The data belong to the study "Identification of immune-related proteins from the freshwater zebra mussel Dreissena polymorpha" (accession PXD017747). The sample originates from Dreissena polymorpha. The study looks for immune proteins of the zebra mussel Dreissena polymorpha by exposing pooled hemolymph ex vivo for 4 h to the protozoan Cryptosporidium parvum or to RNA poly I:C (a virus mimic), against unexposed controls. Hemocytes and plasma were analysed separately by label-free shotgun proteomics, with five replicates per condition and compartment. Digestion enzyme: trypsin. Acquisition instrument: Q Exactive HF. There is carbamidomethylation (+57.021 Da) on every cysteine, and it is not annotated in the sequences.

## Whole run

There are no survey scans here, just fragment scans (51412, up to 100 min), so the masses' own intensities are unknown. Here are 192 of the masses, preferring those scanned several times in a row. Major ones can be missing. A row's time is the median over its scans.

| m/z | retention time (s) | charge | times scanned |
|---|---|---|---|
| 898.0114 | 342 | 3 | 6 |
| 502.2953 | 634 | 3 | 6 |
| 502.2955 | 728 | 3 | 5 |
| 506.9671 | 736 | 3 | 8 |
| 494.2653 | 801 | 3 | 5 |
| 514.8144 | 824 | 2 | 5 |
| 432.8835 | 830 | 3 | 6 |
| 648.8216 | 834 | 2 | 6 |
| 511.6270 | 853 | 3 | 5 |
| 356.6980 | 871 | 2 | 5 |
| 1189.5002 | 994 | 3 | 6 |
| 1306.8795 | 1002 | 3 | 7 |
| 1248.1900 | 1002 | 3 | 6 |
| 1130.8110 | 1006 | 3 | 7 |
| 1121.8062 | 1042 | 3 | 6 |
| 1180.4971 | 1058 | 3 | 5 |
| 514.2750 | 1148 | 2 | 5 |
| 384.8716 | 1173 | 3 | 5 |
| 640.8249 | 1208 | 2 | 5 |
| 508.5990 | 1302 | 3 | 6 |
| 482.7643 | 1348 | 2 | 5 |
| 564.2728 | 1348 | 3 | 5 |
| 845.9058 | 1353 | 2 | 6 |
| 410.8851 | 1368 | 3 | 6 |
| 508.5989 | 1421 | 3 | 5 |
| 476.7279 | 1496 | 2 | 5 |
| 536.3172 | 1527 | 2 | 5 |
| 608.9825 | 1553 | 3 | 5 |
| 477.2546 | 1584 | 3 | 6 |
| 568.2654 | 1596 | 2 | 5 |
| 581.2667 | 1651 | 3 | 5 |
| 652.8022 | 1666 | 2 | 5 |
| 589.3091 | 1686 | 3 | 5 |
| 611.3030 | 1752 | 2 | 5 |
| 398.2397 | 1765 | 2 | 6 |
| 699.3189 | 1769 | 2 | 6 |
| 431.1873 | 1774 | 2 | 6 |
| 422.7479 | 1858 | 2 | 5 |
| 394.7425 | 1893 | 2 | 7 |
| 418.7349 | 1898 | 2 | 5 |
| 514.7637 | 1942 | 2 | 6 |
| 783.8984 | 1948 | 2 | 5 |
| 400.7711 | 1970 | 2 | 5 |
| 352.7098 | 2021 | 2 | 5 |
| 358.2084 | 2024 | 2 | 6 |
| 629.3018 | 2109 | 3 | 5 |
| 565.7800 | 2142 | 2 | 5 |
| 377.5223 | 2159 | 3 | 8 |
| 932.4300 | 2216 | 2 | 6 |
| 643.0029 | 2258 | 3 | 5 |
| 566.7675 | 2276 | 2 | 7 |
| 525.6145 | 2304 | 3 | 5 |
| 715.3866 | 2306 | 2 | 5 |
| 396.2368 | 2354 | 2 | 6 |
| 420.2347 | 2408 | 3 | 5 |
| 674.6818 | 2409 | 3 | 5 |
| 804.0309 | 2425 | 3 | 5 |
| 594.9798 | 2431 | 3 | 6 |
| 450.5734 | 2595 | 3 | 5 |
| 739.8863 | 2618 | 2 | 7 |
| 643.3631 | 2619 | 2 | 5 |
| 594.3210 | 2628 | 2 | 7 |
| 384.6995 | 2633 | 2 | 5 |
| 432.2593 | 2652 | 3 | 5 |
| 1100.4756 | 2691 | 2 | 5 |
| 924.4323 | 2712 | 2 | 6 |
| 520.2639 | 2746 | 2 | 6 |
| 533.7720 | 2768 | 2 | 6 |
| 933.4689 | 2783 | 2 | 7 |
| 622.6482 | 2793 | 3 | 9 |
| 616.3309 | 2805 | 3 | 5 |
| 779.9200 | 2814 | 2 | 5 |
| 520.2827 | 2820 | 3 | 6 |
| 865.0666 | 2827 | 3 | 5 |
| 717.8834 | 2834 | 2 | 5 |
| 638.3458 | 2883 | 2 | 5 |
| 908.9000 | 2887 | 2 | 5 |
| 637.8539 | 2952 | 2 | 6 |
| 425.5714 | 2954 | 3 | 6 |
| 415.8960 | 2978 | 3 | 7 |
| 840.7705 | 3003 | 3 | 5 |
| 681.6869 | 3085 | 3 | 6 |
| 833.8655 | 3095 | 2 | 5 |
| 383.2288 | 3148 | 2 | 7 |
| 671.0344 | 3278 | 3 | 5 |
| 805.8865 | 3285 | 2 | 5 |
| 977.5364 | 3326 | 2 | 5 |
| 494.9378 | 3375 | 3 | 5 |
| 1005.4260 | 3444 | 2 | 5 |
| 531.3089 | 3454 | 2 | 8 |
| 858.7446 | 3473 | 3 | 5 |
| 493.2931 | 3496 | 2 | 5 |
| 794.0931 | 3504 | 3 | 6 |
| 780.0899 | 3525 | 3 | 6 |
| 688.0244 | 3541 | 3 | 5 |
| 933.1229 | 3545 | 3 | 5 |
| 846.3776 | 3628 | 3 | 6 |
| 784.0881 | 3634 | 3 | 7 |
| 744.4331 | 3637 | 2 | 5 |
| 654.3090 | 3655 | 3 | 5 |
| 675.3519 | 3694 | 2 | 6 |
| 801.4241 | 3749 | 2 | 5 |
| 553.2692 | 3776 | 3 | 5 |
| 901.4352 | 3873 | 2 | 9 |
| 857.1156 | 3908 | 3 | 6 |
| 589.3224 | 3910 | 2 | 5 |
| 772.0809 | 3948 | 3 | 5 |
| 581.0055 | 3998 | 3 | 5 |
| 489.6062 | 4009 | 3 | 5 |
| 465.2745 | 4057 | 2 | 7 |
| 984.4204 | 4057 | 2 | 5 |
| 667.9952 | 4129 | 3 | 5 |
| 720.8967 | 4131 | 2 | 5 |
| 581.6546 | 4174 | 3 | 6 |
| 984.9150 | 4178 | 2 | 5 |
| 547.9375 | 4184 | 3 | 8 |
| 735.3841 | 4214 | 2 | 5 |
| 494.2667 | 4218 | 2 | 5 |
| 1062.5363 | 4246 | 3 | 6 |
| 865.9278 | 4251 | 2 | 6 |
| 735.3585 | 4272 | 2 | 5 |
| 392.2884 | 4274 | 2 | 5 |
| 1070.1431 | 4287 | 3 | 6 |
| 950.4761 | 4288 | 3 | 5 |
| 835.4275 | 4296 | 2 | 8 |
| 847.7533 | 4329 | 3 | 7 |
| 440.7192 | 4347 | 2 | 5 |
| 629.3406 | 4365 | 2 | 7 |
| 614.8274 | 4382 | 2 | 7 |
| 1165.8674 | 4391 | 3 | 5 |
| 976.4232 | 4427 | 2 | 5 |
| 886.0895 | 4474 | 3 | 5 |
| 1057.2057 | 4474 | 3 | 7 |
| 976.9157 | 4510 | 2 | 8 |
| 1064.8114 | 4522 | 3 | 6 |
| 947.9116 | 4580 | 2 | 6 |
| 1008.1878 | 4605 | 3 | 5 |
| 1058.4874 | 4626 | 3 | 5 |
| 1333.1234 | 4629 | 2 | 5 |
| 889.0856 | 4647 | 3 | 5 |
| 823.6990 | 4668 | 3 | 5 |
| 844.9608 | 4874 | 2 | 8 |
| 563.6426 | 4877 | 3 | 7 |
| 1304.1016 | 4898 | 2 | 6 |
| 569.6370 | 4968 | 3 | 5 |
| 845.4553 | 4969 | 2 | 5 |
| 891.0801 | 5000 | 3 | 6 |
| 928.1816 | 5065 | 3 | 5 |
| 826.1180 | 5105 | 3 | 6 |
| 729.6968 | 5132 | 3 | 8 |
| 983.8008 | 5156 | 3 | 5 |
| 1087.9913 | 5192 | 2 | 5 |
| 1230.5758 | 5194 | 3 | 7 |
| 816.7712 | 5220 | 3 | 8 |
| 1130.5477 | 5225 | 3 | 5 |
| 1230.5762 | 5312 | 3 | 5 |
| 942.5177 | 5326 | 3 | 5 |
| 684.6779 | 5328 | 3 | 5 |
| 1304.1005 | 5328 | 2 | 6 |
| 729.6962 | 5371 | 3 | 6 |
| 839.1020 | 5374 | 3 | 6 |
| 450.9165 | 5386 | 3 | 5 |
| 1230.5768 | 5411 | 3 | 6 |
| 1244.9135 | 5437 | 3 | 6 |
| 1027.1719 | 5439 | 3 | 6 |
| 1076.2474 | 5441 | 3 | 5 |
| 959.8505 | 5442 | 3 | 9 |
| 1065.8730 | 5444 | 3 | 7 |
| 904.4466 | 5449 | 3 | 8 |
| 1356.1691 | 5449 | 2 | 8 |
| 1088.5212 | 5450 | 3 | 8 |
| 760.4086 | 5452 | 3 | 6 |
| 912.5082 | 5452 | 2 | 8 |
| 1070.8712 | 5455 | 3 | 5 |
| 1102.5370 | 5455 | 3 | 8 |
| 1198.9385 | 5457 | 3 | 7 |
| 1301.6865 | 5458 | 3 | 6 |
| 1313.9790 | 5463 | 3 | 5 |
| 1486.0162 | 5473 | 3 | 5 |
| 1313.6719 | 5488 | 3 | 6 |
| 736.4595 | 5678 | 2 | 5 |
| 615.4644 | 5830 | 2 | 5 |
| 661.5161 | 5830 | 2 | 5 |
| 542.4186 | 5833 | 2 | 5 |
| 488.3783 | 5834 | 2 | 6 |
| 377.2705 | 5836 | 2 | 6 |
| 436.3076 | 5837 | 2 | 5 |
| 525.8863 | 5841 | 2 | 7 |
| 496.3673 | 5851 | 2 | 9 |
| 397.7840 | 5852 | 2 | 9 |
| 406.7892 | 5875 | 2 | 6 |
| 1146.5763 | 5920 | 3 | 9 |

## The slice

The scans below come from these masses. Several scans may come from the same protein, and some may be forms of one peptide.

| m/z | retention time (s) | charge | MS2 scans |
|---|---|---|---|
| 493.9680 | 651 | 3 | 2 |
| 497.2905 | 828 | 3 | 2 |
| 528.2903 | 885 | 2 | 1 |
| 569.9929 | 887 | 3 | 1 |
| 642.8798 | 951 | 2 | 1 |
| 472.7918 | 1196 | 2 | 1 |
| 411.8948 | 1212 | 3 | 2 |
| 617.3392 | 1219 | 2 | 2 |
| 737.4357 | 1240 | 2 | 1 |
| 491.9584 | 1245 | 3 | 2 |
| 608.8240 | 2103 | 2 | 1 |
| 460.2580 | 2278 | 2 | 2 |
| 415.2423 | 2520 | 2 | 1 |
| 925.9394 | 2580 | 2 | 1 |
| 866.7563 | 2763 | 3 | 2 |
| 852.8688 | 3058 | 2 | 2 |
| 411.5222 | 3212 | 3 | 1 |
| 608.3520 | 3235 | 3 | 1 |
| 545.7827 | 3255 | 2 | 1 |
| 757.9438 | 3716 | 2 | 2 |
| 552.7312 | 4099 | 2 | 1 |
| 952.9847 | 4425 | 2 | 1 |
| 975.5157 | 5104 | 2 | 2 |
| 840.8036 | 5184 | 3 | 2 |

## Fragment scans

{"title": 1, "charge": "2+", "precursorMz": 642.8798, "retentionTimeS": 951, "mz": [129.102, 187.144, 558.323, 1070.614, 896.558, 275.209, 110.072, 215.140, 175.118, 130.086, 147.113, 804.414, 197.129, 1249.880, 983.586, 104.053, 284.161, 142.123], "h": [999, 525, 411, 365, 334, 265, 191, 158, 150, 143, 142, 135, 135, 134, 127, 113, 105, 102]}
Peak annotations: 147.113 y1 +K; 275.209 y2 +K; 558.323 y5 +GPE; 896.558 y8 +PIK; 983.586 y9 +S; 1070.614 y10 +S; 215.140 b2 +LT; 129.102 y1-H2O; 130.086 y1-NH3; 197.129 b2-H2O; 284.161 b3-H2O; 187.144 a2
Peptide matches:
  LTSSPIKGPEKK [99%]
Protein: Microtubule-associated protein futsch (DPMN_103399, A0A9D4H9P8)

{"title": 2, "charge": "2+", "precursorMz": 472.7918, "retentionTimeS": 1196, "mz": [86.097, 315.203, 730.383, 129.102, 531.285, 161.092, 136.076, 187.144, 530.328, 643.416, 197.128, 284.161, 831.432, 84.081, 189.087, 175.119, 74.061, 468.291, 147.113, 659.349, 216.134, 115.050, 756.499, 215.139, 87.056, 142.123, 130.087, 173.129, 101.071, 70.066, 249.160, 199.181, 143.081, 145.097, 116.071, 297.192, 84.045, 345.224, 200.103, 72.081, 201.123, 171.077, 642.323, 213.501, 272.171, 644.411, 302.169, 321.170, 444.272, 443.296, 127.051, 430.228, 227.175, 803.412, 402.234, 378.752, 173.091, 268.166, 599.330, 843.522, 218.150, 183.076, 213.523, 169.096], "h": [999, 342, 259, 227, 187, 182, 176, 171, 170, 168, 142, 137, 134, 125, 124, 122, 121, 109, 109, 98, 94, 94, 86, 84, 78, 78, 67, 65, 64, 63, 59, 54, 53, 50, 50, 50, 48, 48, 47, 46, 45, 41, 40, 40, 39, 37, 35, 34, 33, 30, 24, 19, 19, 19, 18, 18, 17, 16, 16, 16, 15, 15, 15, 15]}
Peak annotations: 147.113 y1 +K; 218.150 y2 +A; 315.203 y3 +P; 443.296 y4 +K; 530.328 y5 +S; 643.416 y6 +L; 756.499 y7 +L; 378.752 y7++; 843.522 y8 +S; 189.087 b2 +TS; 302.169 b3 +L; 129.102 y1-H2O; 130.087 y1-NH3; 201.123 y2-NH3; 297.192 y3-H2O; 171.077 b2-H2O; 284.161 b3-H2O; 74.061 a1; 161.092 a2; 169.096 internal PA; 199.181 internal LL-CO; 216.134 internal SK; 227.175 internal LL; 70.066 immonium P; 84.081 immonium K-NH3; 86.097 immonium L/I
Peptide matches:
  TSLLSKPAK [99%]
Protein: Microtubule-associated protein futsch (DPMN_103399, A0A9D4H9P8)

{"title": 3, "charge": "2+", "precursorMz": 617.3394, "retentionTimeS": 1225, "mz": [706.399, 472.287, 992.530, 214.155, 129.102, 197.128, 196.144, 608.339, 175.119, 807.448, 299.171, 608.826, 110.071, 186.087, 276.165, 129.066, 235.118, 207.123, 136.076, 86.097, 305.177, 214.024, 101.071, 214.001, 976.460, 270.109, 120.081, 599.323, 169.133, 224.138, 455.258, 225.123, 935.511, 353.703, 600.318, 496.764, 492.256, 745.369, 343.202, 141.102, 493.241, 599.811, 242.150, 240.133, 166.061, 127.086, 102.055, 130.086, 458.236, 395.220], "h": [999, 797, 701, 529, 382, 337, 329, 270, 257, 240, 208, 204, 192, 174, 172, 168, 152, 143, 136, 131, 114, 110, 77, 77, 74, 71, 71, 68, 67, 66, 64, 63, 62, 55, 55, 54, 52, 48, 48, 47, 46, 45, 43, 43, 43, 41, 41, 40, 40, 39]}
Peak annotations: 175.119 y1 +R; 276.165 y2 +T; 472.287 y4 +PV; 305.177 y5++ +H; 706.399 y6 +P; 353.703 y6++; 807.448 y7 +T; 935.511 y8 +Q; 992.530 y9 +G; 496.764 y9++; 242.150 b2 +QI; 299.171 b3 +G; 455.258 y4-NH3; 395.220 y7-H2O++; 224.138 b2-H2O; 225.123 b2-NH3; 745.369 b7-NH3; 101.071 a1; 214.155 a2; 608.339 prec-H2O++; 608.826 prec-NH3++; 169.133 internal PV-CO; 186.087 internal GQ; 197.128 internal PV; 207.123 internal PH-CO; 235.118 internal PH; 86.097 immonium L/I; 110.071 immonium H
Peptide matches:
  QIGQTPHPVTR [99%]
Protein: Microtubule-associated protein futsch (DPMN_103399, A0A9D4H9P8)

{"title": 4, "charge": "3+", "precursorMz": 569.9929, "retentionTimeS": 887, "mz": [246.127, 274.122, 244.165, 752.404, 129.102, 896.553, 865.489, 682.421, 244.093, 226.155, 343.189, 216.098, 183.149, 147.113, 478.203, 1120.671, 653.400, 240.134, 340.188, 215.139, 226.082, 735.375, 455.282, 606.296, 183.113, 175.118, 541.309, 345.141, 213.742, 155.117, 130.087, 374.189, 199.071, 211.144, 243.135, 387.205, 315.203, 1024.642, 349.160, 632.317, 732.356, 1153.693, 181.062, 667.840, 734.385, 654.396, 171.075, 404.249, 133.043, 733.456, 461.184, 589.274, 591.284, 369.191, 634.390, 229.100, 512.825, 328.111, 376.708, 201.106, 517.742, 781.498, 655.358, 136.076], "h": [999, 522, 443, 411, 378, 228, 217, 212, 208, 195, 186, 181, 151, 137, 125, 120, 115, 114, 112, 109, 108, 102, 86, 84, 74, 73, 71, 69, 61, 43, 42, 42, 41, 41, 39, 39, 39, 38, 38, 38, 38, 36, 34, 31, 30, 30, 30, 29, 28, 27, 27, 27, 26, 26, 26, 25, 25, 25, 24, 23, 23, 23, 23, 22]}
Peak annotations: 147.113 y1 +K; 244.165 y2 +P; 315.203 y3 +A; 896.553 y8; 1024.642 y9 +K; 512.825 y9++; 1153.693 y10 +E; 682.421 y12++ +PI; 455.282 y12+++; 244.093 b2 +NE; 345.141 b3 +T; 129.102 y1-H2O; 130.087 y1-NH3; 226.155 y2-H2O; 653.400 y6-H2O; 781.498 y7-H2O; 226.082 b2-H2O; 328.111 b3-NH3; 216.098 a2; 340.188 internal PIE
Peptide matches:
  NETPIEKPKKEVAPK [99%]
Protein: Microtubule-associated protein futsch (DPMN_103399, A0A9D4H9P8)
Probable co-eluting peptide: CIIPNHEKK [z=2] - 274.122 b2; 387.205 b3; 404.249 y3; 541.309 y4; 752.404 y6; 865.489 y7

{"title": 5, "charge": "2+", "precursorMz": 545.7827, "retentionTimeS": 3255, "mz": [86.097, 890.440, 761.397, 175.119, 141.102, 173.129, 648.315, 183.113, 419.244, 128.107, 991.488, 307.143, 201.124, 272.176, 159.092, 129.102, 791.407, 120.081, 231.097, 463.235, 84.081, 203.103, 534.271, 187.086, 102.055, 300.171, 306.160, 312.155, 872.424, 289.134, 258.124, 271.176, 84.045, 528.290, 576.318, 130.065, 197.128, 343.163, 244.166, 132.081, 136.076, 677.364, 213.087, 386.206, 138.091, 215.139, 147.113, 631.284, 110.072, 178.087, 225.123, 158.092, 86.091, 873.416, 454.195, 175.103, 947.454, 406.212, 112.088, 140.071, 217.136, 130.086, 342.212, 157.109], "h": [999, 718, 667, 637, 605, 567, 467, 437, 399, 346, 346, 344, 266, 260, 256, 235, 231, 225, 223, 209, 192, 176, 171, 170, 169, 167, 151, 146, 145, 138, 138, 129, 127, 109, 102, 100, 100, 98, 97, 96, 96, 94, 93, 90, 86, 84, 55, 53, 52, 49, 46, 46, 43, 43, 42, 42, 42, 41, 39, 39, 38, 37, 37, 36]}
Peak annotations: 175.119 y1 +R; 306.160 y2 +M; 419.244 y3 +L; 534.271 y4 +D; 648.315 y5 +N; 761.397 y6 +L; 890.440 y7 +E; 991.488 y8 +T; 201.124 b2 +VT; 157.109 y1-H2O; 158.092 y1-NH3; 289.134 y2-NH3; 631.284 y5-NH3; 872.424 y7-H2O; 873.416 y7-NH3; 183.113 b2-H2O; 312.155 b3-H2O; 173.129 a2; 203.103 internal TE-CO; 213.087 internal TE-H2O; 231.097 internal TE; 343.163 internal LND; 84.045 immonium E-H2O; 86.097 immonium L/I; 102.055 immonium E; 112.088 immonium R-NH3
Peptide matches:
  VTELNDLMR [99%]
Protein: Microtubule-associated protein futsch (DPMN_103399, A0A9D4H9P8)

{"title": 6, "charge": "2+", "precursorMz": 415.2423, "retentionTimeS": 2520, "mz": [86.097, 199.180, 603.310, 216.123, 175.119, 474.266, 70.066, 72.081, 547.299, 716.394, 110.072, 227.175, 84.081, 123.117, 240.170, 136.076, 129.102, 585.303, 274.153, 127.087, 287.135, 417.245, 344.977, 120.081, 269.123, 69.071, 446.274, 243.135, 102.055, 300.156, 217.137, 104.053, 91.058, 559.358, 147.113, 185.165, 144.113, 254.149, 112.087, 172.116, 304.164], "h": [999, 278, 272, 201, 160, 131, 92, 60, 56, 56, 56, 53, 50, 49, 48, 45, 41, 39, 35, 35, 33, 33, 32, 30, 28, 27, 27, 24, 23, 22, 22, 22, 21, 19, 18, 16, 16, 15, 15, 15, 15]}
Peak annotations: 175.119 y1 +R; 304.164 y2 +E; 417.245 y3 +L; 474.266 y4 +G; 603.310 y5 +E; 716.394 y6 +L; 227.175 b2 +IL; 287.135 y2-NH3; 585.303 y5-H2O; 199.180 a2; 243.135 internal LE; 300.156 internal LEG; 86.097 immonium L/I; 102.055 immonium E; 112.087 immonium R-NH3
Peptide matches:
  ILEGLER [99%]
Protein: Microtubule-associated protein futsch (DPMN_103399, A0A9D4H9P8)

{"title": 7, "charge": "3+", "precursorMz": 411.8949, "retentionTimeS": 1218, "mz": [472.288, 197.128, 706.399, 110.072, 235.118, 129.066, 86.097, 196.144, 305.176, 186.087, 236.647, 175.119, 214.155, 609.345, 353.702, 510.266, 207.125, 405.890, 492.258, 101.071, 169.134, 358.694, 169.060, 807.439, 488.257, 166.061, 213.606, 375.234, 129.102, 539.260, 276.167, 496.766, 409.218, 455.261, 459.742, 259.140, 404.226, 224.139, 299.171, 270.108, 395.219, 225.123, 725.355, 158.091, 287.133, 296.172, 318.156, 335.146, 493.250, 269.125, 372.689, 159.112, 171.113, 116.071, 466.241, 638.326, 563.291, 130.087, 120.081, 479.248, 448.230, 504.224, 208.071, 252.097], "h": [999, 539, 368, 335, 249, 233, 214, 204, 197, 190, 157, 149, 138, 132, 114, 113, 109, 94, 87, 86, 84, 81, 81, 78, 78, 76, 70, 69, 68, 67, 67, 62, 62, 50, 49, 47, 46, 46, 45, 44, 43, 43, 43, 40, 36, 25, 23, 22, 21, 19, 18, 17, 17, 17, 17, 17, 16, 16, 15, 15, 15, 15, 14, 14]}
Same neutral mass as scan 3, at another charge and at about the same time. The peaks in common include that scan's y1, y2, y4, y5++, y6, y6++, y7 and y9++.
Peak annotations: 175.119 y1 +R; 276.167 y2 +T; 375.234 y3 +V; 472.288 y4 +P; 236.647 y4++; 609.345 y5 +H; 305.176 y5++; 706.399 y6 +P; 353.702 y6++; 807.439 y7 +T; 404.226 y7++; 496.766 y9++ +GQ; 299.171 b3 +QIG; 158.091 y1-NH3; 259.140 y2-NH3; 455.261 y4-NH3; 296.172 y5-H2O++; 395.219 y7-H2O++; 459.742 y8-NH3++; 488.257 y9-NH3++; 224.139 b2-H2O; 225.123 b2-NH3; 409.218 b4-H2O; 510.266 b5-H2O; 372.689 b7-H2O++; 101.071 a1; 214.155 a2; 405.890 prec-H2O+++; 169.134 internal PV-CO; 171.113 internal IG; 186.087 internal GQ; 197.128 internal PV; 207.125 internal PH-CO; 235.118 internal PH; 269.125 internal GQT-H2O; 287.133 internal GQT; 86.097 immonium L/I; 110.072 immonium H
Peptide matches:
  QIGQTPHPVTR [99%]
Protein: Microtubule-associated protein futsch (DPMN_103399, A0A9D4H9P8)

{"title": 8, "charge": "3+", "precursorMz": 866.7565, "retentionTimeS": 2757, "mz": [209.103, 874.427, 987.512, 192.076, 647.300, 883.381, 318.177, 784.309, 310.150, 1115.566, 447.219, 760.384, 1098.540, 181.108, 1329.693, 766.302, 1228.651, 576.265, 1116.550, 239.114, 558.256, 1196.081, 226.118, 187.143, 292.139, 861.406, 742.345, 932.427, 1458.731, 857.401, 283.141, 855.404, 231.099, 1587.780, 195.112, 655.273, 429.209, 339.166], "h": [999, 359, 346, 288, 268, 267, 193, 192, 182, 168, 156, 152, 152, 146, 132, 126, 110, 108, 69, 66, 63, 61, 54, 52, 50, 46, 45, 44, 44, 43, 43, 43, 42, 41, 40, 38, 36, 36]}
Peak annotations: 318.177 y3 +GNK; 447.219 y4 +E; 576.265 y5 +E; 647.300 y6 +A; 760.384 y7 +L; 874.427 y8 +N; 987.512 y9 +I; 1115.566 y10 +Q; 1228.651 y11 +L; 1329.693 y12 +T; 1458.731 y13 +E; 1587.780 y14 +E; 209.103 b2 +AH; 310.150 b3 +T; 655.273 b6 +ESE; 784.309 b7 +E; 883.381 b8 +V; 742.345 b13++; 429.209 y4-H2O; 558.256 y5-H2O; 857.401 y8-NH3; 1098.540 y10-NH3; 292.139 b3-H2O; 766.302 b7-H2O; 181.108 a2; 231.099 internal TE; 239.114 internal HT
Peptide matches:
  AHTESEEVKEETLQINLAEEGNK [99%]
Protein: Microtubule-associated protein futsch (DPMN_103399, A0A9D4H9P8)

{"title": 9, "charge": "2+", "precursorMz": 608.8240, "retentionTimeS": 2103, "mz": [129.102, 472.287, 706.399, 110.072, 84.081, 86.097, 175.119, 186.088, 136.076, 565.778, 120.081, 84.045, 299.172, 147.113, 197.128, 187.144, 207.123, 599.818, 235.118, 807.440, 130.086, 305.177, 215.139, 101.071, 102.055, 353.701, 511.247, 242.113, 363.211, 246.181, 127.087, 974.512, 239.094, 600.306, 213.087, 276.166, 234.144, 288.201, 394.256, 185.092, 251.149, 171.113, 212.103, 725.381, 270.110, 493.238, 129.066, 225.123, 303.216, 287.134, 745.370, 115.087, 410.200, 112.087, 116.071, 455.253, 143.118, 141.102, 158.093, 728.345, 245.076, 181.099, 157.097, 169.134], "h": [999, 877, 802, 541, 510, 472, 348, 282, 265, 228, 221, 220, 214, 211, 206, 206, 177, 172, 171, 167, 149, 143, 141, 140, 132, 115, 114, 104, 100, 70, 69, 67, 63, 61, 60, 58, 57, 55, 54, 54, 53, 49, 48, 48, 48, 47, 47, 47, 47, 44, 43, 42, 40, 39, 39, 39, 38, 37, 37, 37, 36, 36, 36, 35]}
Compared with scan 7, this peptide measures about 17.03 Da lighter. Recurring here: scan 7's y1, y2, y4, y5++, y6, y6++ and y7.
Peak annotations: 175.119 y1 +R; 276.166 y2 +T; 472.287 y4 +PV; 305.177 y5++ +H; 706.399 y6 +P; 353.701 y6++; 807.440 y7 +T; 225.123 b2 +(pyro)-QI; 410.200 b4 +GQ; 511.247 b5 +T; 745.370 b7 +PH; 158.093 y1-NH3; 455.253 y4-NH3; 974.512 y9-H2O; 493.238 b5-H2O; 728.345 b7-NH3; 84.045 a1; 197.128 a2; 599.818 prec-H2O++; 600.306 prec-NH3++; 143.118 internal IG-CO; 171.113 internal IG; 186.088 internal GQ; 207.123 internal PH-CO; 235.118 internal PH; 287.134 internal GQT; 299.172 internal IGQ; 86.097 immonium L/I; 101.071 immonium Q; 110.072 immonium H; 112.087 immonium R-NH3
Peptide matches:
  (pyro)-QIGQTPHPVTR [99%]
Protein: Microtubule-associated protein futsch (DPMN_103399, A0A9D4H9P8)

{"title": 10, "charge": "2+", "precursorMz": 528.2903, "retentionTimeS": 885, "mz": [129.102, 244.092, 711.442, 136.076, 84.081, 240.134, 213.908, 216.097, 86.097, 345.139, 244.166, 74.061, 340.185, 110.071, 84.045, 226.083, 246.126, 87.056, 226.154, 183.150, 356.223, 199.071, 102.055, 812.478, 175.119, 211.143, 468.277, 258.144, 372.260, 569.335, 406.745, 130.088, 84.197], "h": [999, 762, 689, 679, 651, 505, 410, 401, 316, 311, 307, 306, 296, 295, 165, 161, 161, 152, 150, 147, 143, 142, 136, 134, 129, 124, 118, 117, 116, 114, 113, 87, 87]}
Against scan 4, the neutral mass is about 652.39 Da lighter. Recurring here: scan 4's b2, b3 and y2. Shifted by that mass, divided by the ion's charge: scan 4's y9 to 372.260 (y3 here), y12++ to 356.223 (y6++ here).
Peak annotations: 244.166 y2 +PK; 372.260 y3 +K; 711.442 y6 +PIE; 356.223 y6++; 812.478 y7 +T; 406.745 y7++; 244.092 b2 +NE; 345.139 b3 +T; 129.102 y1-H2O; 130.088 y1-NH3; 226.154 y2-H2O; 226.083 b2-H2O; 87.056 a1; 216.097 a2; 340.185 internal PIE; 468.277 internal PIEK; 74.061 immonium T; 84.045 immonium E-H2O; 84.081 immonium K-NH3; 86.097 immonium L/I; 102.055 immonium E
Peptide matches:
  NETPIEKPK [98%]
Protein: Microtubule-associated protein futsch (DPMN_103399, A0A9D4H9P8)

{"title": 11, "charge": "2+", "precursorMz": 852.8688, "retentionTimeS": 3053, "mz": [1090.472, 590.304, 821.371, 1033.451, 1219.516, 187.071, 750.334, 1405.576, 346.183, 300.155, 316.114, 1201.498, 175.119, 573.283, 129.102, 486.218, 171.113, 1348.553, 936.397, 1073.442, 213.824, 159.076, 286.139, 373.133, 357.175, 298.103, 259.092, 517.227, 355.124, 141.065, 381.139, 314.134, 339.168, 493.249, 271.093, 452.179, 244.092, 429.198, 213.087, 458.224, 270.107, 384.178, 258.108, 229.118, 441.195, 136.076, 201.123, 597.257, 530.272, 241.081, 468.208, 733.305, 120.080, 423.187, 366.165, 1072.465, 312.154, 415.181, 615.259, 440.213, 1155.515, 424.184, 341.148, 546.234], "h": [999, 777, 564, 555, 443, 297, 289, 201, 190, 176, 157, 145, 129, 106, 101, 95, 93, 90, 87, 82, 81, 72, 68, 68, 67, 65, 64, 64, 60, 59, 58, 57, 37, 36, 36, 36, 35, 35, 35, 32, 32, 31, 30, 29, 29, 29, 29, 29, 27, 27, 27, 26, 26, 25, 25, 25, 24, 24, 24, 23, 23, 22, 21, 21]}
Peak annotations: 175.119 y1 +R; 346.183 y3 +GN; 493.249 y4 +F; 590.304 y5 +P; 750.334 y6 +C; 821.371 y7 +A; 936.397 y8 +D; 1033.451 y9 +P; 517.227 y9++; 1090.472 y10 +G; 1219.516 y11 +E; 1348.553 y12 +E; 1405.576 y13 +G; 187.071 b2 +AD; 300.155 b3 +L; 357.175 b4 +G; 486.218 b5 +E; 615.259 b6 +E; 573.283 y5-NH3; 733.305 y6-NH3; 1072.465 y10-H2O; 1073.442 y10-NH3; 1201.498 y11-H2O; 339.168 b4-H2O; 468.208 b5-H2O; 597.257 b6-H2O; 159.076 a2; 458.224 a5; 171.113 internal LG; 201.123 internal DL-CO; 213.087 internal PD; 229.118 internal DL; 241.081 internal EE-H2O; 259.092 internal EE; 270.107 internal GPD; 286.139 internal DLG; 298.103 internal GEE-H2O; 316.114 internal GEE; 341.148 internal GPDA; 373.133 internal GEEG; 415.181 internal DLGE; 429.198 internal LGEE; 120.080 immonium F
Peptide matches:
  ADLGEEGPDACPFGNR [99%]
Protein: Microtubule-associated protein futsch (DPMN_103399, A0A9D4H9P8)

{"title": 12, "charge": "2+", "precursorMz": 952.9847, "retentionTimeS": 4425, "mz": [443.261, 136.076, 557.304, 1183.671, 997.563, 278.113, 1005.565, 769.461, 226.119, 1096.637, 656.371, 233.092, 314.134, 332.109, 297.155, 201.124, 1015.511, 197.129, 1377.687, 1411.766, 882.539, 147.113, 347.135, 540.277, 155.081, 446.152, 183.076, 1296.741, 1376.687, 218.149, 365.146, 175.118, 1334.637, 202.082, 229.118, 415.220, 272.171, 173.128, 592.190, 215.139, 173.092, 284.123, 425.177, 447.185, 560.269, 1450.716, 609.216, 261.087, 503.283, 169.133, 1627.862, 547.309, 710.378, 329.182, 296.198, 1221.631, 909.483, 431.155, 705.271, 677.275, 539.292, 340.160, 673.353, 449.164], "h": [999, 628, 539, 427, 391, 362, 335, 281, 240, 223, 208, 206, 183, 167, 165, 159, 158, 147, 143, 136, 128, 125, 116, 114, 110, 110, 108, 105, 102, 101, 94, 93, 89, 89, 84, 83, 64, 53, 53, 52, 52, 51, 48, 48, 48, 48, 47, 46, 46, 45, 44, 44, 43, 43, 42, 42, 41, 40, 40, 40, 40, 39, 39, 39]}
Peak annotations: 147.113 y1 +K; 218.149 y2 +A; 443.261 y4 +PQ; 557.304 y5 +N; 656.371 y6 +V; 769.461 y7 +L; 882.539 y8 +I; 997.563 y9 +D; 1096.637 y10 +V; 1183.671 y11 +S; 1296.741 y12 +L; 1411.766 y13 +D; 1627.862 y15 +SE; 278.113 b2 +YN; 365.146 b3 +S; 609.216 b5 +ED; 201.124 y2-NH3; 329.182 y3-NH3; 540.277 y5-NH3; 261.087 b2-NH3; 347.135 b3-H2O; 592.190 b5-NH3; 705.271 b6-NH3; 202.082 internal NS; 226.119 internal PQ; 229.118 internal DL; 297.155 internal PQA; 332.109 internal SED; 340.160 internal NPQ; 415.220 internal DLSV; 446.152 internal NSED; 136.076 immonium Y
Peptide matches:
  YNSEDLSVDILVNPQAK [99%]
Protein: Microtubule-associated protein futsch (DPMN_103399, A0A9D4H9P8)

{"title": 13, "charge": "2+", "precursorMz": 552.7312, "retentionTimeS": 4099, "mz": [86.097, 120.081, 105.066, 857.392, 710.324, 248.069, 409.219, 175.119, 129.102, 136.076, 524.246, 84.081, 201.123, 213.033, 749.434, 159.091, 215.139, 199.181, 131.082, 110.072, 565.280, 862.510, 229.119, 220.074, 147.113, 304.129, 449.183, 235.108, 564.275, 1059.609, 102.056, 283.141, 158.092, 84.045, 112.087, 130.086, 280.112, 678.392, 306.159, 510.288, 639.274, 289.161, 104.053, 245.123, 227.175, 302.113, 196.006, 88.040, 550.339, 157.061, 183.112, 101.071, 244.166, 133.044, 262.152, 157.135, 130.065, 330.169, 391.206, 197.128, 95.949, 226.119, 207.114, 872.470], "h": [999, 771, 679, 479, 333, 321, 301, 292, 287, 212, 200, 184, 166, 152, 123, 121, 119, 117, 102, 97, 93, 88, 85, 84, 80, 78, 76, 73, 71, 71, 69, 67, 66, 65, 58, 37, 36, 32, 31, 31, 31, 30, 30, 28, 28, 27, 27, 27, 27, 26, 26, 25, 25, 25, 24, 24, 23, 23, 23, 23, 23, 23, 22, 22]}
Peak annotations: 175.119 y1 +R; 262.152 y2 +S; 409.219 y3 +F; 524.246 y4 +D; 710.324 y5 +W; 857.392 y6 +F; 248.069 b2 +SC; 158.092 y1-NH3; 245.123 y2-NH3; 391.206 y3-H2O; 220.074 a2; 449.183 internal FWD; 88.040 immonium D; 112.087 immonium R-NH3; 120.081 immonium F; 133.044 immonium C(cam); 159.091 immonium W
Peptide matches:
  SCFWDFSR [99%]
Protein: Microtubule-associated protein futsch (DPMN_103399, A0A9D4H9P8)

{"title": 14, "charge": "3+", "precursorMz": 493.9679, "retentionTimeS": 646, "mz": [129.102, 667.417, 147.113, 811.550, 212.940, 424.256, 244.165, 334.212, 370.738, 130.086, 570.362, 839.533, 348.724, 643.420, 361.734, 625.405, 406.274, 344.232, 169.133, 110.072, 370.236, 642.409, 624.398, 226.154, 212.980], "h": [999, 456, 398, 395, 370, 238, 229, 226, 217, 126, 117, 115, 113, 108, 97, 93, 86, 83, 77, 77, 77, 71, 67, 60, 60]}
Peak annotations: 147.113 y1 +K; 244.165 y2 +P; 570.362 y5 +PTK; 667.417 y6 +P; 334.212 y6++; 226.154 b2 +KP; 129.102 y1-H2O; 130.086 y1-NH3; 424.256 internal TKPP
Peptide matches:
  KPATVSTKPPTKPK [90%]
Protein: Microtubule-associated protein futsch (DPMN_103399, A0A9D4H9P8)

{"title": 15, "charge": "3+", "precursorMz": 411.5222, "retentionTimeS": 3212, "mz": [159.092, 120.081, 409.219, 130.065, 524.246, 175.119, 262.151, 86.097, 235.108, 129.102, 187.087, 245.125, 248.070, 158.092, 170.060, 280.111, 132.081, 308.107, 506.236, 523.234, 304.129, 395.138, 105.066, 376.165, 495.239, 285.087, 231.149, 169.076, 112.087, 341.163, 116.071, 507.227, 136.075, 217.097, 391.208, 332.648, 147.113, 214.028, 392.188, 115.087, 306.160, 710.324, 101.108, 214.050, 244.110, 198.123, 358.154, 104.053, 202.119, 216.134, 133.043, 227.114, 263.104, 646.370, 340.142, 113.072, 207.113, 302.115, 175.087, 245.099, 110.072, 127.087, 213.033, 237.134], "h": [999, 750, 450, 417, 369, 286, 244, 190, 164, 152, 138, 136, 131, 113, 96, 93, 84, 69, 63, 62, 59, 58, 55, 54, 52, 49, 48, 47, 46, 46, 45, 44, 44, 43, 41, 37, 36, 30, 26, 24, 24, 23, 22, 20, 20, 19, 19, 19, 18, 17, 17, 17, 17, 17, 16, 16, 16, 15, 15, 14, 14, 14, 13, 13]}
Compared with scan 13, the neutral mass is about 128.10 Da heavier. Recurring here: that scan's y1, y2, y3, y4 and y5. Shifted by that mass: scan 13's b2 to 376.165 (b3 here).
Peak annotations: 175.119 y1 +R; 262.151 y2 +S; 409.219 y3 +F; 524.246 y4 +D; 710.324 y5 +W; 216.134 b2 +KS; 376.165 b3 +C; 523.234 b4 +F; 158.092 y1-NH3; 245.125 y2-NH3; 391.208 y3-H2O; 392.188 y3-NH3; 506.236 y4-H2O; 198.123 b2-H2O; 358.154 b3-H2O; 101.108 a1; 495.239 a4; 207.113 internal FS-CO; 217.097 internal FS-H2O; 235.108 internal FS; 248.070 internal SC; 263.104 internal DF; 280.111 internal CF-CO; 302.115 internal WD; 308.107 internal CF; 395.138 internal SCF; 112.087 immonium R-NH3; 120.081 immonium F; 133.043 immonium C(cam); 159.092 immonium W
Peptide matches:
  KSCFWDFSR [99%]
Protein: Microtubule-associated protein futsch (DPMN_103399, A0A9D4H9P8)

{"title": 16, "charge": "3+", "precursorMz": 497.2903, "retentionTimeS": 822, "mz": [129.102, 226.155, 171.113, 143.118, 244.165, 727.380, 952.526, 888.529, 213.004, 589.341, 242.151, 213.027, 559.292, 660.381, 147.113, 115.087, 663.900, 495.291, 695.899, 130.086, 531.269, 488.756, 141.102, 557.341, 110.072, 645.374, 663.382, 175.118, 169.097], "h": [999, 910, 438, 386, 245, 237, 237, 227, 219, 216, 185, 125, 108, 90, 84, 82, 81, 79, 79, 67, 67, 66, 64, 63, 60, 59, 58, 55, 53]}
Peak annotations: 147.113 y1 +K; 244.165 y2 +P; 559.292 y5 +PAM(ox); 727.380 y7 +PA; 952.526 y9 +PK; 589.341 y11++ +PK; 660.381 y13++ +AA; 695.899 y14++ +A; 171.113 b2 +VA; 242.151 b3 +A; 129.102 y1-H2O; 130.086 y1-NH3; 226.155 y2-H2O; 495.291 y5-CH4SO; 663.382 y7-CH4SO; 888.529 y9-CH4SO; 557.341 y11-CH4SO++; 663.900 y14-CH4SO++; 143.118 a2; 141.102 internal AP-CO; 169.097 internal AP
Peptide matches:
  VAAAPKPKPAPAM(ox)PK [99%]
Protein: Microtubule-associated protein futsch (DPMN_103399, A0A9D4H9P8)

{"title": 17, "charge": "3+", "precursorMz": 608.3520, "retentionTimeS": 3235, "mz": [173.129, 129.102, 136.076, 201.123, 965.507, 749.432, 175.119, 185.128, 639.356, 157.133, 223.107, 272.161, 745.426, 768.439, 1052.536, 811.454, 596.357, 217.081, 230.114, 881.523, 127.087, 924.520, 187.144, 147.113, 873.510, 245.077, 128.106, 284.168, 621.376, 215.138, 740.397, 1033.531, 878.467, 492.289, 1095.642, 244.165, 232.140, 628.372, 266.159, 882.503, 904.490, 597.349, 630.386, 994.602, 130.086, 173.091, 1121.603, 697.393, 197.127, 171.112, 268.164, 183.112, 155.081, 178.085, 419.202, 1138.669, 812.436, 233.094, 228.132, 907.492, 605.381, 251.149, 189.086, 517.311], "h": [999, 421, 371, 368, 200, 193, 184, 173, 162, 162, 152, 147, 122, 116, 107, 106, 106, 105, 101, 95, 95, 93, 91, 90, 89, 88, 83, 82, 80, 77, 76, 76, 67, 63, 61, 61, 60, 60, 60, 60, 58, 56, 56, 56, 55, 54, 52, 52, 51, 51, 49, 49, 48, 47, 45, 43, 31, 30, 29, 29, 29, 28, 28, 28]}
Peak annotations: 147.113 y1 +K; 284.168 y2 +H; 639.356 y5 +PSK(carb); 740.397 y6 +T; 811.454 y7 +A; 924.520 y8 +L; 1138.669 y10 +TL; 201.123 b2 +TV; 272.161 b3 +A; 129.102 y1-H2O; 130.086 y1-NH3; 266.159 y2-H2O; 907.492 y8-NH3; 183.112 b2-H2O; 768.439 b8-H2O; 881.523 b9-H2O; 882.503 b9-NH3; 994.602 b10-H2O; 173.129 a2; 244.165 a3
Peptide matches:
  TVALATQTLLATPSK(carb)HK [55%]
Protein: Microtubule-associated protein futsch (DPMN_103399, A0A9D4H9P8), if the peptide is right

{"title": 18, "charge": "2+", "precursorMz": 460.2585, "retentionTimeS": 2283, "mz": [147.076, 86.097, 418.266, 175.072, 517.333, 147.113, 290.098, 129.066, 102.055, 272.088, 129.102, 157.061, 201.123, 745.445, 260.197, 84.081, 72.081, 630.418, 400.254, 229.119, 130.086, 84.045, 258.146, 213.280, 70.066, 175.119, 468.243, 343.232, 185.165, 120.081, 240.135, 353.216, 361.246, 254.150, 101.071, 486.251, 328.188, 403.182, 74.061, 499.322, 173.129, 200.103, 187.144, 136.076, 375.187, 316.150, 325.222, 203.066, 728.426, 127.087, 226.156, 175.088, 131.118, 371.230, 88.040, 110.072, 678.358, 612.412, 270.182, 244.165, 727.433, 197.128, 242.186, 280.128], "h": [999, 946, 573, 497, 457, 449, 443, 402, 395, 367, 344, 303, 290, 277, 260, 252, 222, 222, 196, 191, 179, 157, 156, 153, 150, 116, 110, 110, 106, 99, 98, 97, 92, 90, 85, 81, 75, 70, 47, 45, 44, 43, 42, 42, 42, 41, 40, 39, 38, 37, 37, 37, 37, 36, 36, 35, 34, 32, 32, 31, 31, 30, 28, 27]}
Peak annotations: 147.113 y1 +K; 260.197 y2 +I; 361.246 y3 +T; 418.266 y4 +G; 517.333 y5 +V; 630.418 y6 +L; 745.445 y7 +D; 175.072 b2 +SS; 290.098 b3 +D; 403.182 b4 +L; 129.102 y1-H2O; 130.086 y1-NH3; 242.186 y2-H2O; 343.232 y3-H2O; 400.254 y4-H2O; 201.123 y4-NH3++; 499.322 y5-H2O; 612.412 y6-H2O; 727.433 y7-H2O; 157.061 b2-H2O; 272.088 b3-H2O; 147.076 a2; 375.187 a4; 203.066 internal SD; 229.119 internal DL; 240.135 internal VGT-H2O; 258.146 internal VGT; 270.182 internal LVG; 316.150 internal SDL; 328.188 internal DLV; 371.230 internal LVGT; 72.081 immonium V; 74.061 immonium T; 84.081 immonium K-NH3; 86.097 immonium L/I; 88.040 immonium D
Peptide matches:
  SSDLVGTIK [99%]
Protein: Microtubule-associated protein futsch (DPMN_103399, A0A9D4H9P8)

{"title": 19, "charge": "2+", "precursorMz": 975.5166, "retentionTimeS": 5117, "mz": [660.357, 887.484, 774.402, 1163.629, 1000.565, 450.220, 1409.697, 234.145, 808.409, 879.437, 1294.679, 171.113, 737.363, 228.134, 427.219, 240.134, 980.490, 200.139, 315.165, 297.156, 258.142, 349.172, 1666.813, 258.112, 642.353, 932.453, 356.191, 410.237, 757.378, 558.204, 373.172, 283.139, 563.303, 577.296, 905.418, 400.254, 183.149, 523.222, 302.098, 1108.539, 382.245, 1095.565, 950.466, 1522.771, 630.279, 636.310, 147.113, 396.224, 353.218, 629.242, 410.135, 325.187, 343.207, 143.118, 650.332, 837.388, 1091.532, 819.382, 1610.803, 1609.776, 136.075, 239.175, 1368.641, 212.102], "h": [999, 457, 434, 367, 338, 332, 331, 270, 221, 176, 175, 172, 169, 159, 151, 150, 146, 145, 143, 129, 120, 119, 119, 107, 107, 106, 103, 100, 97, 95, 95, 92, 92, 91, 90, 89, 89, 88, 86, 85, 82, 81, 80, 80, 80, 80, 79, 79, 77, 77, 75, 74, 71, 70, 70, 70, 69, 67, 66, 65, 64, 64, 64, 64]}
Peak annotations: 147.113 y1 +K; 234.145 y2 +S; 349.172 y3 +D; 450.220 y4 +T; 563.303 y5 +I; 660.357 y6 +P; 774.402 y7 +N; 887.484 y8 +L; 1000.565 y9 +I; 1163.629 y10 +Y; 1294.679 y11 +M; 1409.697 y12 +D; 1522.771 y13 +L; 171.113 b2 +IG; 950.466 b9; 757.378 y7-NH3; 410.237 b5-H2O; 932.453 b9-H2O; 143.118 a2; 200.139 internal LN-CO; 212.102 internal NP; 228.134 internal LN; 240.134 internal IGS-H2O; 258.142 internal IGS; 315.165 internal GIGS; 325.187 internal LNP; 373.172 internal GSLD; 410.135 internal DMY; 427.219 internal PITD; 523.222 internal LDMY; 136.075 immonium Y
Peptide matches:
  IGIGSLDMYILNPITDSK [99%]
Protein: Microtubule-associated protein futsch (DPMN_103399, A0A9D4H9P8)

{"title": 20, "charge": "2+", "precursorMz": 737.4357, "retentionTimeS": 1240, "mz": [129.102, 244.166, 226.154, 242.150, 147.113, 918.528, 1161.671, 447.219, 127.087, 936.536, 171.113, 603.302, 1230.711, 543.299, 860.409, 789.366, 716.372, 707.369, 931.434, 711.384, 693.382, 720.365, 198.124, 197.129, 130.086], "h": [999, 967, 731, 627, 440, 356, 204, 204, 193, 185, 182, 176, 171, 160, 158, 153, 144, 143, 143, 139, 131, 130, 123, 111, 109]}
Compared with scan 16, this peptide measures about 15.99 Da lighter. The peaks in common include that scan's b2, b3, y1 and y2. Shifted by that mass: scan 16's y5 to 543.299, y7 to 711.384, y9 to 936.536.
Peak annotations: 147.113 y1 +K; 244.166 y2 +P; 543.299 y5 +PAM; 711.384 y7 +PA; 936.536 y9 +PK; 1161.671 y11 +PK; 171.113 b2 +VA; 242.150 b3 +A; 1230.711 b13; 129.102 y1-H2O; 130.086 y1-NH3; 226.154 y2-H2O
Peptide matches:
  VAAAPKPKPAPAMPK [99%]
Protein: Microtubule-associated protein futsch (DPMN_103399, A0A9D4H9P8)

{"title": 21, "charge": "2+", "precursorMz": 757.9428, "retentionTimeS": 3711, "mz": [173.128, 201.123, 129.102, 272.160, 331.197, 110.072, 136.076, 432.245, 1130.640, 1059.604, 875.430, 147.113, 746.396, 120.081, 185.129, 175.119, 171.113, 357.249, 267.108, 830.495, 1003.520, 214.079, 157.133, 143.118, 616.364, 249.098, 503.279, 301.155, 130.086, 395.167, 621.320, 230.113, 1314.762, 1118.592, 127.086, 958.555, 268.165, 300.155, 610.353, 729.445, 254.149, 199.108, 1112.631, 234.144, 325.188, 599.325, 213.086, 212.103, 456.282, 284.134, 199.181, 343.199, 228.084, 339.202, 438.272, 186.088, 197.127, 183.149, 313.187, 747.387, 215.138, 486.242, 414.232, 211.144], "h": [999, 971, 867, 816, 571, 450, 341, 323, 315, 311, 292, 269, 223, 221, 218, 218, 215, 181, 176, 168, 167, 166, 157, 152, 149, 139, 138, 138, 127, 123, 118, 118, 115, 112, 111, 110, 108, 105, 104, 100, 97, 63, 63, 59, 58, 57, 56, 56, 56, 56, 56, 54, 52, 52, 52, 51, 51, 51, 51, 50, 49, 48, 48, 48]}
Peak annotations: 147.113 y1 +K; 234.144 y2 +S; 331.197 y3 +P; 432.245 y4 +T; 503.279 y5 +A; 616.364 y6 +L; 729.445 y7 +L; 830.495 y8 +T; 958.555 y9 +Q; 1059.604 y10 +T; 1130.640 y11 +A; 1314.762 y13 +AL; 201.123 b2 +TV; 272.160 b3 +A; 456.282 b5 +LA; 129.102 y1-H2O; 130.086 y1-NH3; 313.187 y3-H2O; 414.232 y4-H2O; 1112.631 y11-H2O; 254.149 b3-H2O; 438.272 b5-H2O; 173.128 a2; 143.118 internal VA-CO; 157.133 internal AL-CO; 171.113 internal VA; 185.129 internal AL; 197.127 internal TL-H2O; 199.108 internal TP; 212.103 internal TQ-H2O; 215.138 internal TL; 230.113 internal TQ; 325.188 internal QTL-H2O; 343.199 internal QTL
Peptide matches:
  TVALATQTLLATPSK [99%]
Protein: Microtubule-associated protein futsch (DPMN_103399, A0A9D4H9P8)

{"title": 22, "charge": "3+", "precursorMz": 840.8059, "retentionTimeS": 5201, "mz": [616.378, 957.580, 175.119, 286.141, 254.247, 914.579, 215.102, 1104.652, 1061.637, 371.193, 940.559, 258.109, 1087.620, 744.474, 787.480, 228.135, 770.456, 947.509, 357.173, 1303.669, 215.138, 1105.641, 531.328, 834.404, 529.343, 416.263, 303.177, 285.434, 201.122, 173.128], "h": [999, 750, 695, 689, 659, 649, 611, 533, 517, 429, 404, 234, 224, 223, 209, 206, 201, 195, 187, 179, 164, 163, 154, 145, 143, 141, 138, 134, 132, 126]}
Peak annotations: 175.119 y1 +R; 303.177 y2 +Q; 416.263 y3 +L; 529.343 y4 +L; 616.378 y5 +S; 787.480 y6 +K(carb); 957.580 y8 +GL; 1104.652 y9 +F; 215.102 b2 +VD; 286.141 b3 +A; 357.173 b4 +A; 1303.669 b13; 770.456 y6-NH3; 940.559 y8-NH3; 1087.620 y9-NH3; 173.128 internal VT-CO; 201.122 internal VT; 228.135 internal NL; 258.109 internal DAA; 371.193 internal DAAL
Peptide matches:
  VDAALVTHLGPDNLFGLK(carb)SLLQR [90%]
Protein: Microtubule-associated protein futsch (DPMN_103399, A0A9D4H9P8)

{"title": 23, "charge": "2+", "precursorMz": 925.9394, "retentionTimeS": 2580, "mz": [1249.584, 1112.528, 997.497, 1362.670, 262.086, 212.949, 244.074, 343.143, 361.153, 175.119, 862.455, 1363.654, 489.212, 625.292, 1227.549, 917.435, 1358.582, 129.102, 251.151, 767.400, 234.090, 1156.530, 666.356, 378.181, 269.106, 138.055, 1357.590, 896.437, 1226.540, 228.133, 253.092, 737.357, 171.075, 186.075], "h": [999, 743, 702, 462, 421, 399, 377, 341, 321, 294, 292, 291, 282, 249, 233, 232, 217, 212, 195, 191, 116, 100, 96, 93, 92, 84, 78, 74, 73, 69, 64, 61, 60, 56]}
Peak annotations: 175.119 y1 +R; 666.356 y6; 767.400 y7 +T; 896.437 y8 +E; 997.497 y9 +T; 1112.528 y10 +D; 1249.584 y11 +H; 625.292 y11++; 1362.670 y12 +L; 262.086 b2 +CT; 361.153 b3 +V; 489.212 b4 +Q; 737.357 y13-NH3++; 244.074 b2-H2O; 343.143 b3-H2O; 234.090 a2; 917.435 prec-NH3++; 228.133 internal VQ; 251.151 internal LH; 253.092 internal HD
Peptide matches:
  CTVQLHDTETGLSAYR [99%]
Protein: Microtubule-associated protein futsch (DPMN_103399, A0A9D4H9P8)

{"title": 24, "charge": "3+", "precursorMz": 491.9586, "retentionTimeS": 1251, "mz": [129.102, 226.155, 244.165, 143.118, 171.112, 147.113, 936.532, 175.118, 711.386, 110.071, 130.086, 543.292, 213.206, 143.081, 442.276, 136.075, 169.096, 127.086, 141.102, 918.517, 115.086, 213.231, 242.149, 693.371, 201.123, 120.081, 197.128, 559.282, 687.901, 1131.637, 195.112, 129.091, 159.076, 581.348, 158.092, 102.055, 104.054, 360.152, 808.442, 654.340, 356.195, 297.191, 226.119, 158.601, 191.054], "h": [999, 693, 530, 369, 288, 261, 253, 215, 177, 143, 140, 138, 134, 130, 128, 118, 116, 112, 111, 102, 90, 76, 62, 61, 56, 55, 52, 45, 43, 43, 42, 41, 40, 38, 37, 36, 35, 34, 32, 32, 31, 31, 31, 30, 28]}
Same neutral mass as scan 20, at another charge and at about the same time. The peaks in common include that scan's b2, b3, y1, y2, y5, y7 and y9.
Peak annotations: 147.113 y1 +K; 244.165 y2 +P; 543.292 y5 +PAM; 711.386 y7 +PA; 356.195 y7++; 936.532 y9 +PK; 581.348 y11++ +PK; 687.901 y14++ +AAA; 171.112 b2 +VA; 242.149 b3 +A; 129.102 y1-H2O; 130.086 y1-NH3; 226.155 y2-H2O; 143.118 a2; 297.191 internal APK; 104.054 immonium M
Peptide matches:
  VAAAPKPKPAPAMPK [99%]
Protein: Microtubule-associated protein futsch (DPMN_103399, A0A9D4H9P8)

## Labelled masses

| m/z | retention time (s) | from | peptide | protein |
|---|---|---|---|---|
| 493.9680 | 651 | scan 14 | KPATVSTKPPTKPK | Microtubule-associated protein futsch (A0A9D4H9P8) |
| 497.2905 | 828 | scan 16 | VAAAPKPKPAPAM(ox)PK | Microtubule-associated protein futsch (A0A9D4H9P8) |
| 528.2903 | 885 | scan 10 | NETPIEKPK | Microtubule-associated protein futsch (A0A9D4H9P8) |
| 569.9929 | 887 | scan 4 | NETPIEKPKKEVAPK | Microtubule-associated protein futsch (A0A9D4H9P8) |
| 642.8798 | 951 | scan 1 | LTSSPIKGPEKK | Microtubule-associated protein futsch (A0A9D4H9P8) |
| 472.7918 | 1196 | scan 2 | TSLLSKPAK | Microtubule-associated protein futsch (A0A9D4H9P8) |
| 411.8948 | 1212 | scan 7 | QIGQTPHPVTR | Microtubule-associated protein futsch (A0A9D4H9P8) |
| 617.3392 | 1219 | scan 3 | QIGQTPHPVTR | Microtubule-associated protein futsch (A0A9D4H9P8) |
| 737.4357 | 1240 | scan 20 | VAAAPKPKPAPAMPK | Microtubule-associated protein futsch (A0A9D4H9P8) |
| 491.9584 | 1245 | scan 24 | VAAAPKPKPAPAMPK | Microtubule-associated protein futsch (A0A9D4H9P8) |
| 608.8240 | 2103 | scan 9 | (pyro)-QIGQTPHPVTR | Microtubule-associated protein futsch (A0A9D4H9P8) |
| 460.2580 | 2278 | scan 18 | SSDLVGTIK | Microtubule-associated protein futsch (A0A9D4H9P8) |
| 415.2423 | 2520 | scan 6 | ILEGLER | Microtubule-associated protein futsch (A0A9D4H9P8) |
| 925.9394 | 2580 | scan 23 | CTVQLHDTETGLSAYR | Microtubule-associated protein futsch (A0A9D4H9P8) |
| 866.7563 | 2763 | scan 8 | AHTESEEVKEETLQINLAEEGNK | Microtubule-associated protein futsch (A0A9D4H9P8) |
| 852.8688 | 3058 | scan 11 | ADLGEEGPDACPFGNR | Microtubule-associated protein futsch (A0A9D4H9P8) |
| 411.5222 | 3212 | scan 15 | KSCFWDFSR | Microtubule-associated protein futsch (A0A9D4H9P8) |
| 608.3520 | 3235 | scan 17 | TVALATQTLLATPSK(carb)HK (uncertain) | Microtubule-associated protein futsch (A0A9D4H9P8), if the peptide is right |
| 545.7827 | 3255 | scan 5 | VTELNDLMR | Microtubule-associated protein futsch (A0A9D4H9P8) |
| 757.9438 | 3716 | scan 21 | TVALATQTLLATPSK | Microtubule-associated protein futsch (A0A9D4H9P8) |
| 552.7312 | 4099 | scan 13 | SCFWDFSR | Microtubule-associated protein futsch (A0A9D4H9P8) |
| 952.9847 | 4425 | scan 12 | YNSEDLSVDILVNPQAK | Microtubule-associated protein futsch (A0A9D4H9P8) |
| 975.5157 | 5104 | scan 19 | IGIGSLDMYILNPITDSK | Microtubule-associated protein futsch (A0A9D4H9P8) |
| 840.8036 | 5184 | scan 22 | VDAALVTHLGPDNLFGLK(carb)SLLQR | Microtubule-associated protein futsch (A0A9D4H9P8) |

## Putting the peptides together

- Scans 1, 2, 3, 4, 5, 6, 7, 8, 9, 10, 11, 12, 13, 14, 15, 16, 18, 19, 20, 21, 22, 23 and 24: 19 peptides of Microtubule-associated protein futsch (DPMN_103399, A0A9D4H9P8). These scans cover residues 24-39, 49-80, 183-200, 235-243, 248-270, 293-315, 322-332, 348-365, 424-430, 445-467, 476-490, 499-513, 573-584 and 1613-1628 of its 1631 residues. Scan 17 may belong here too.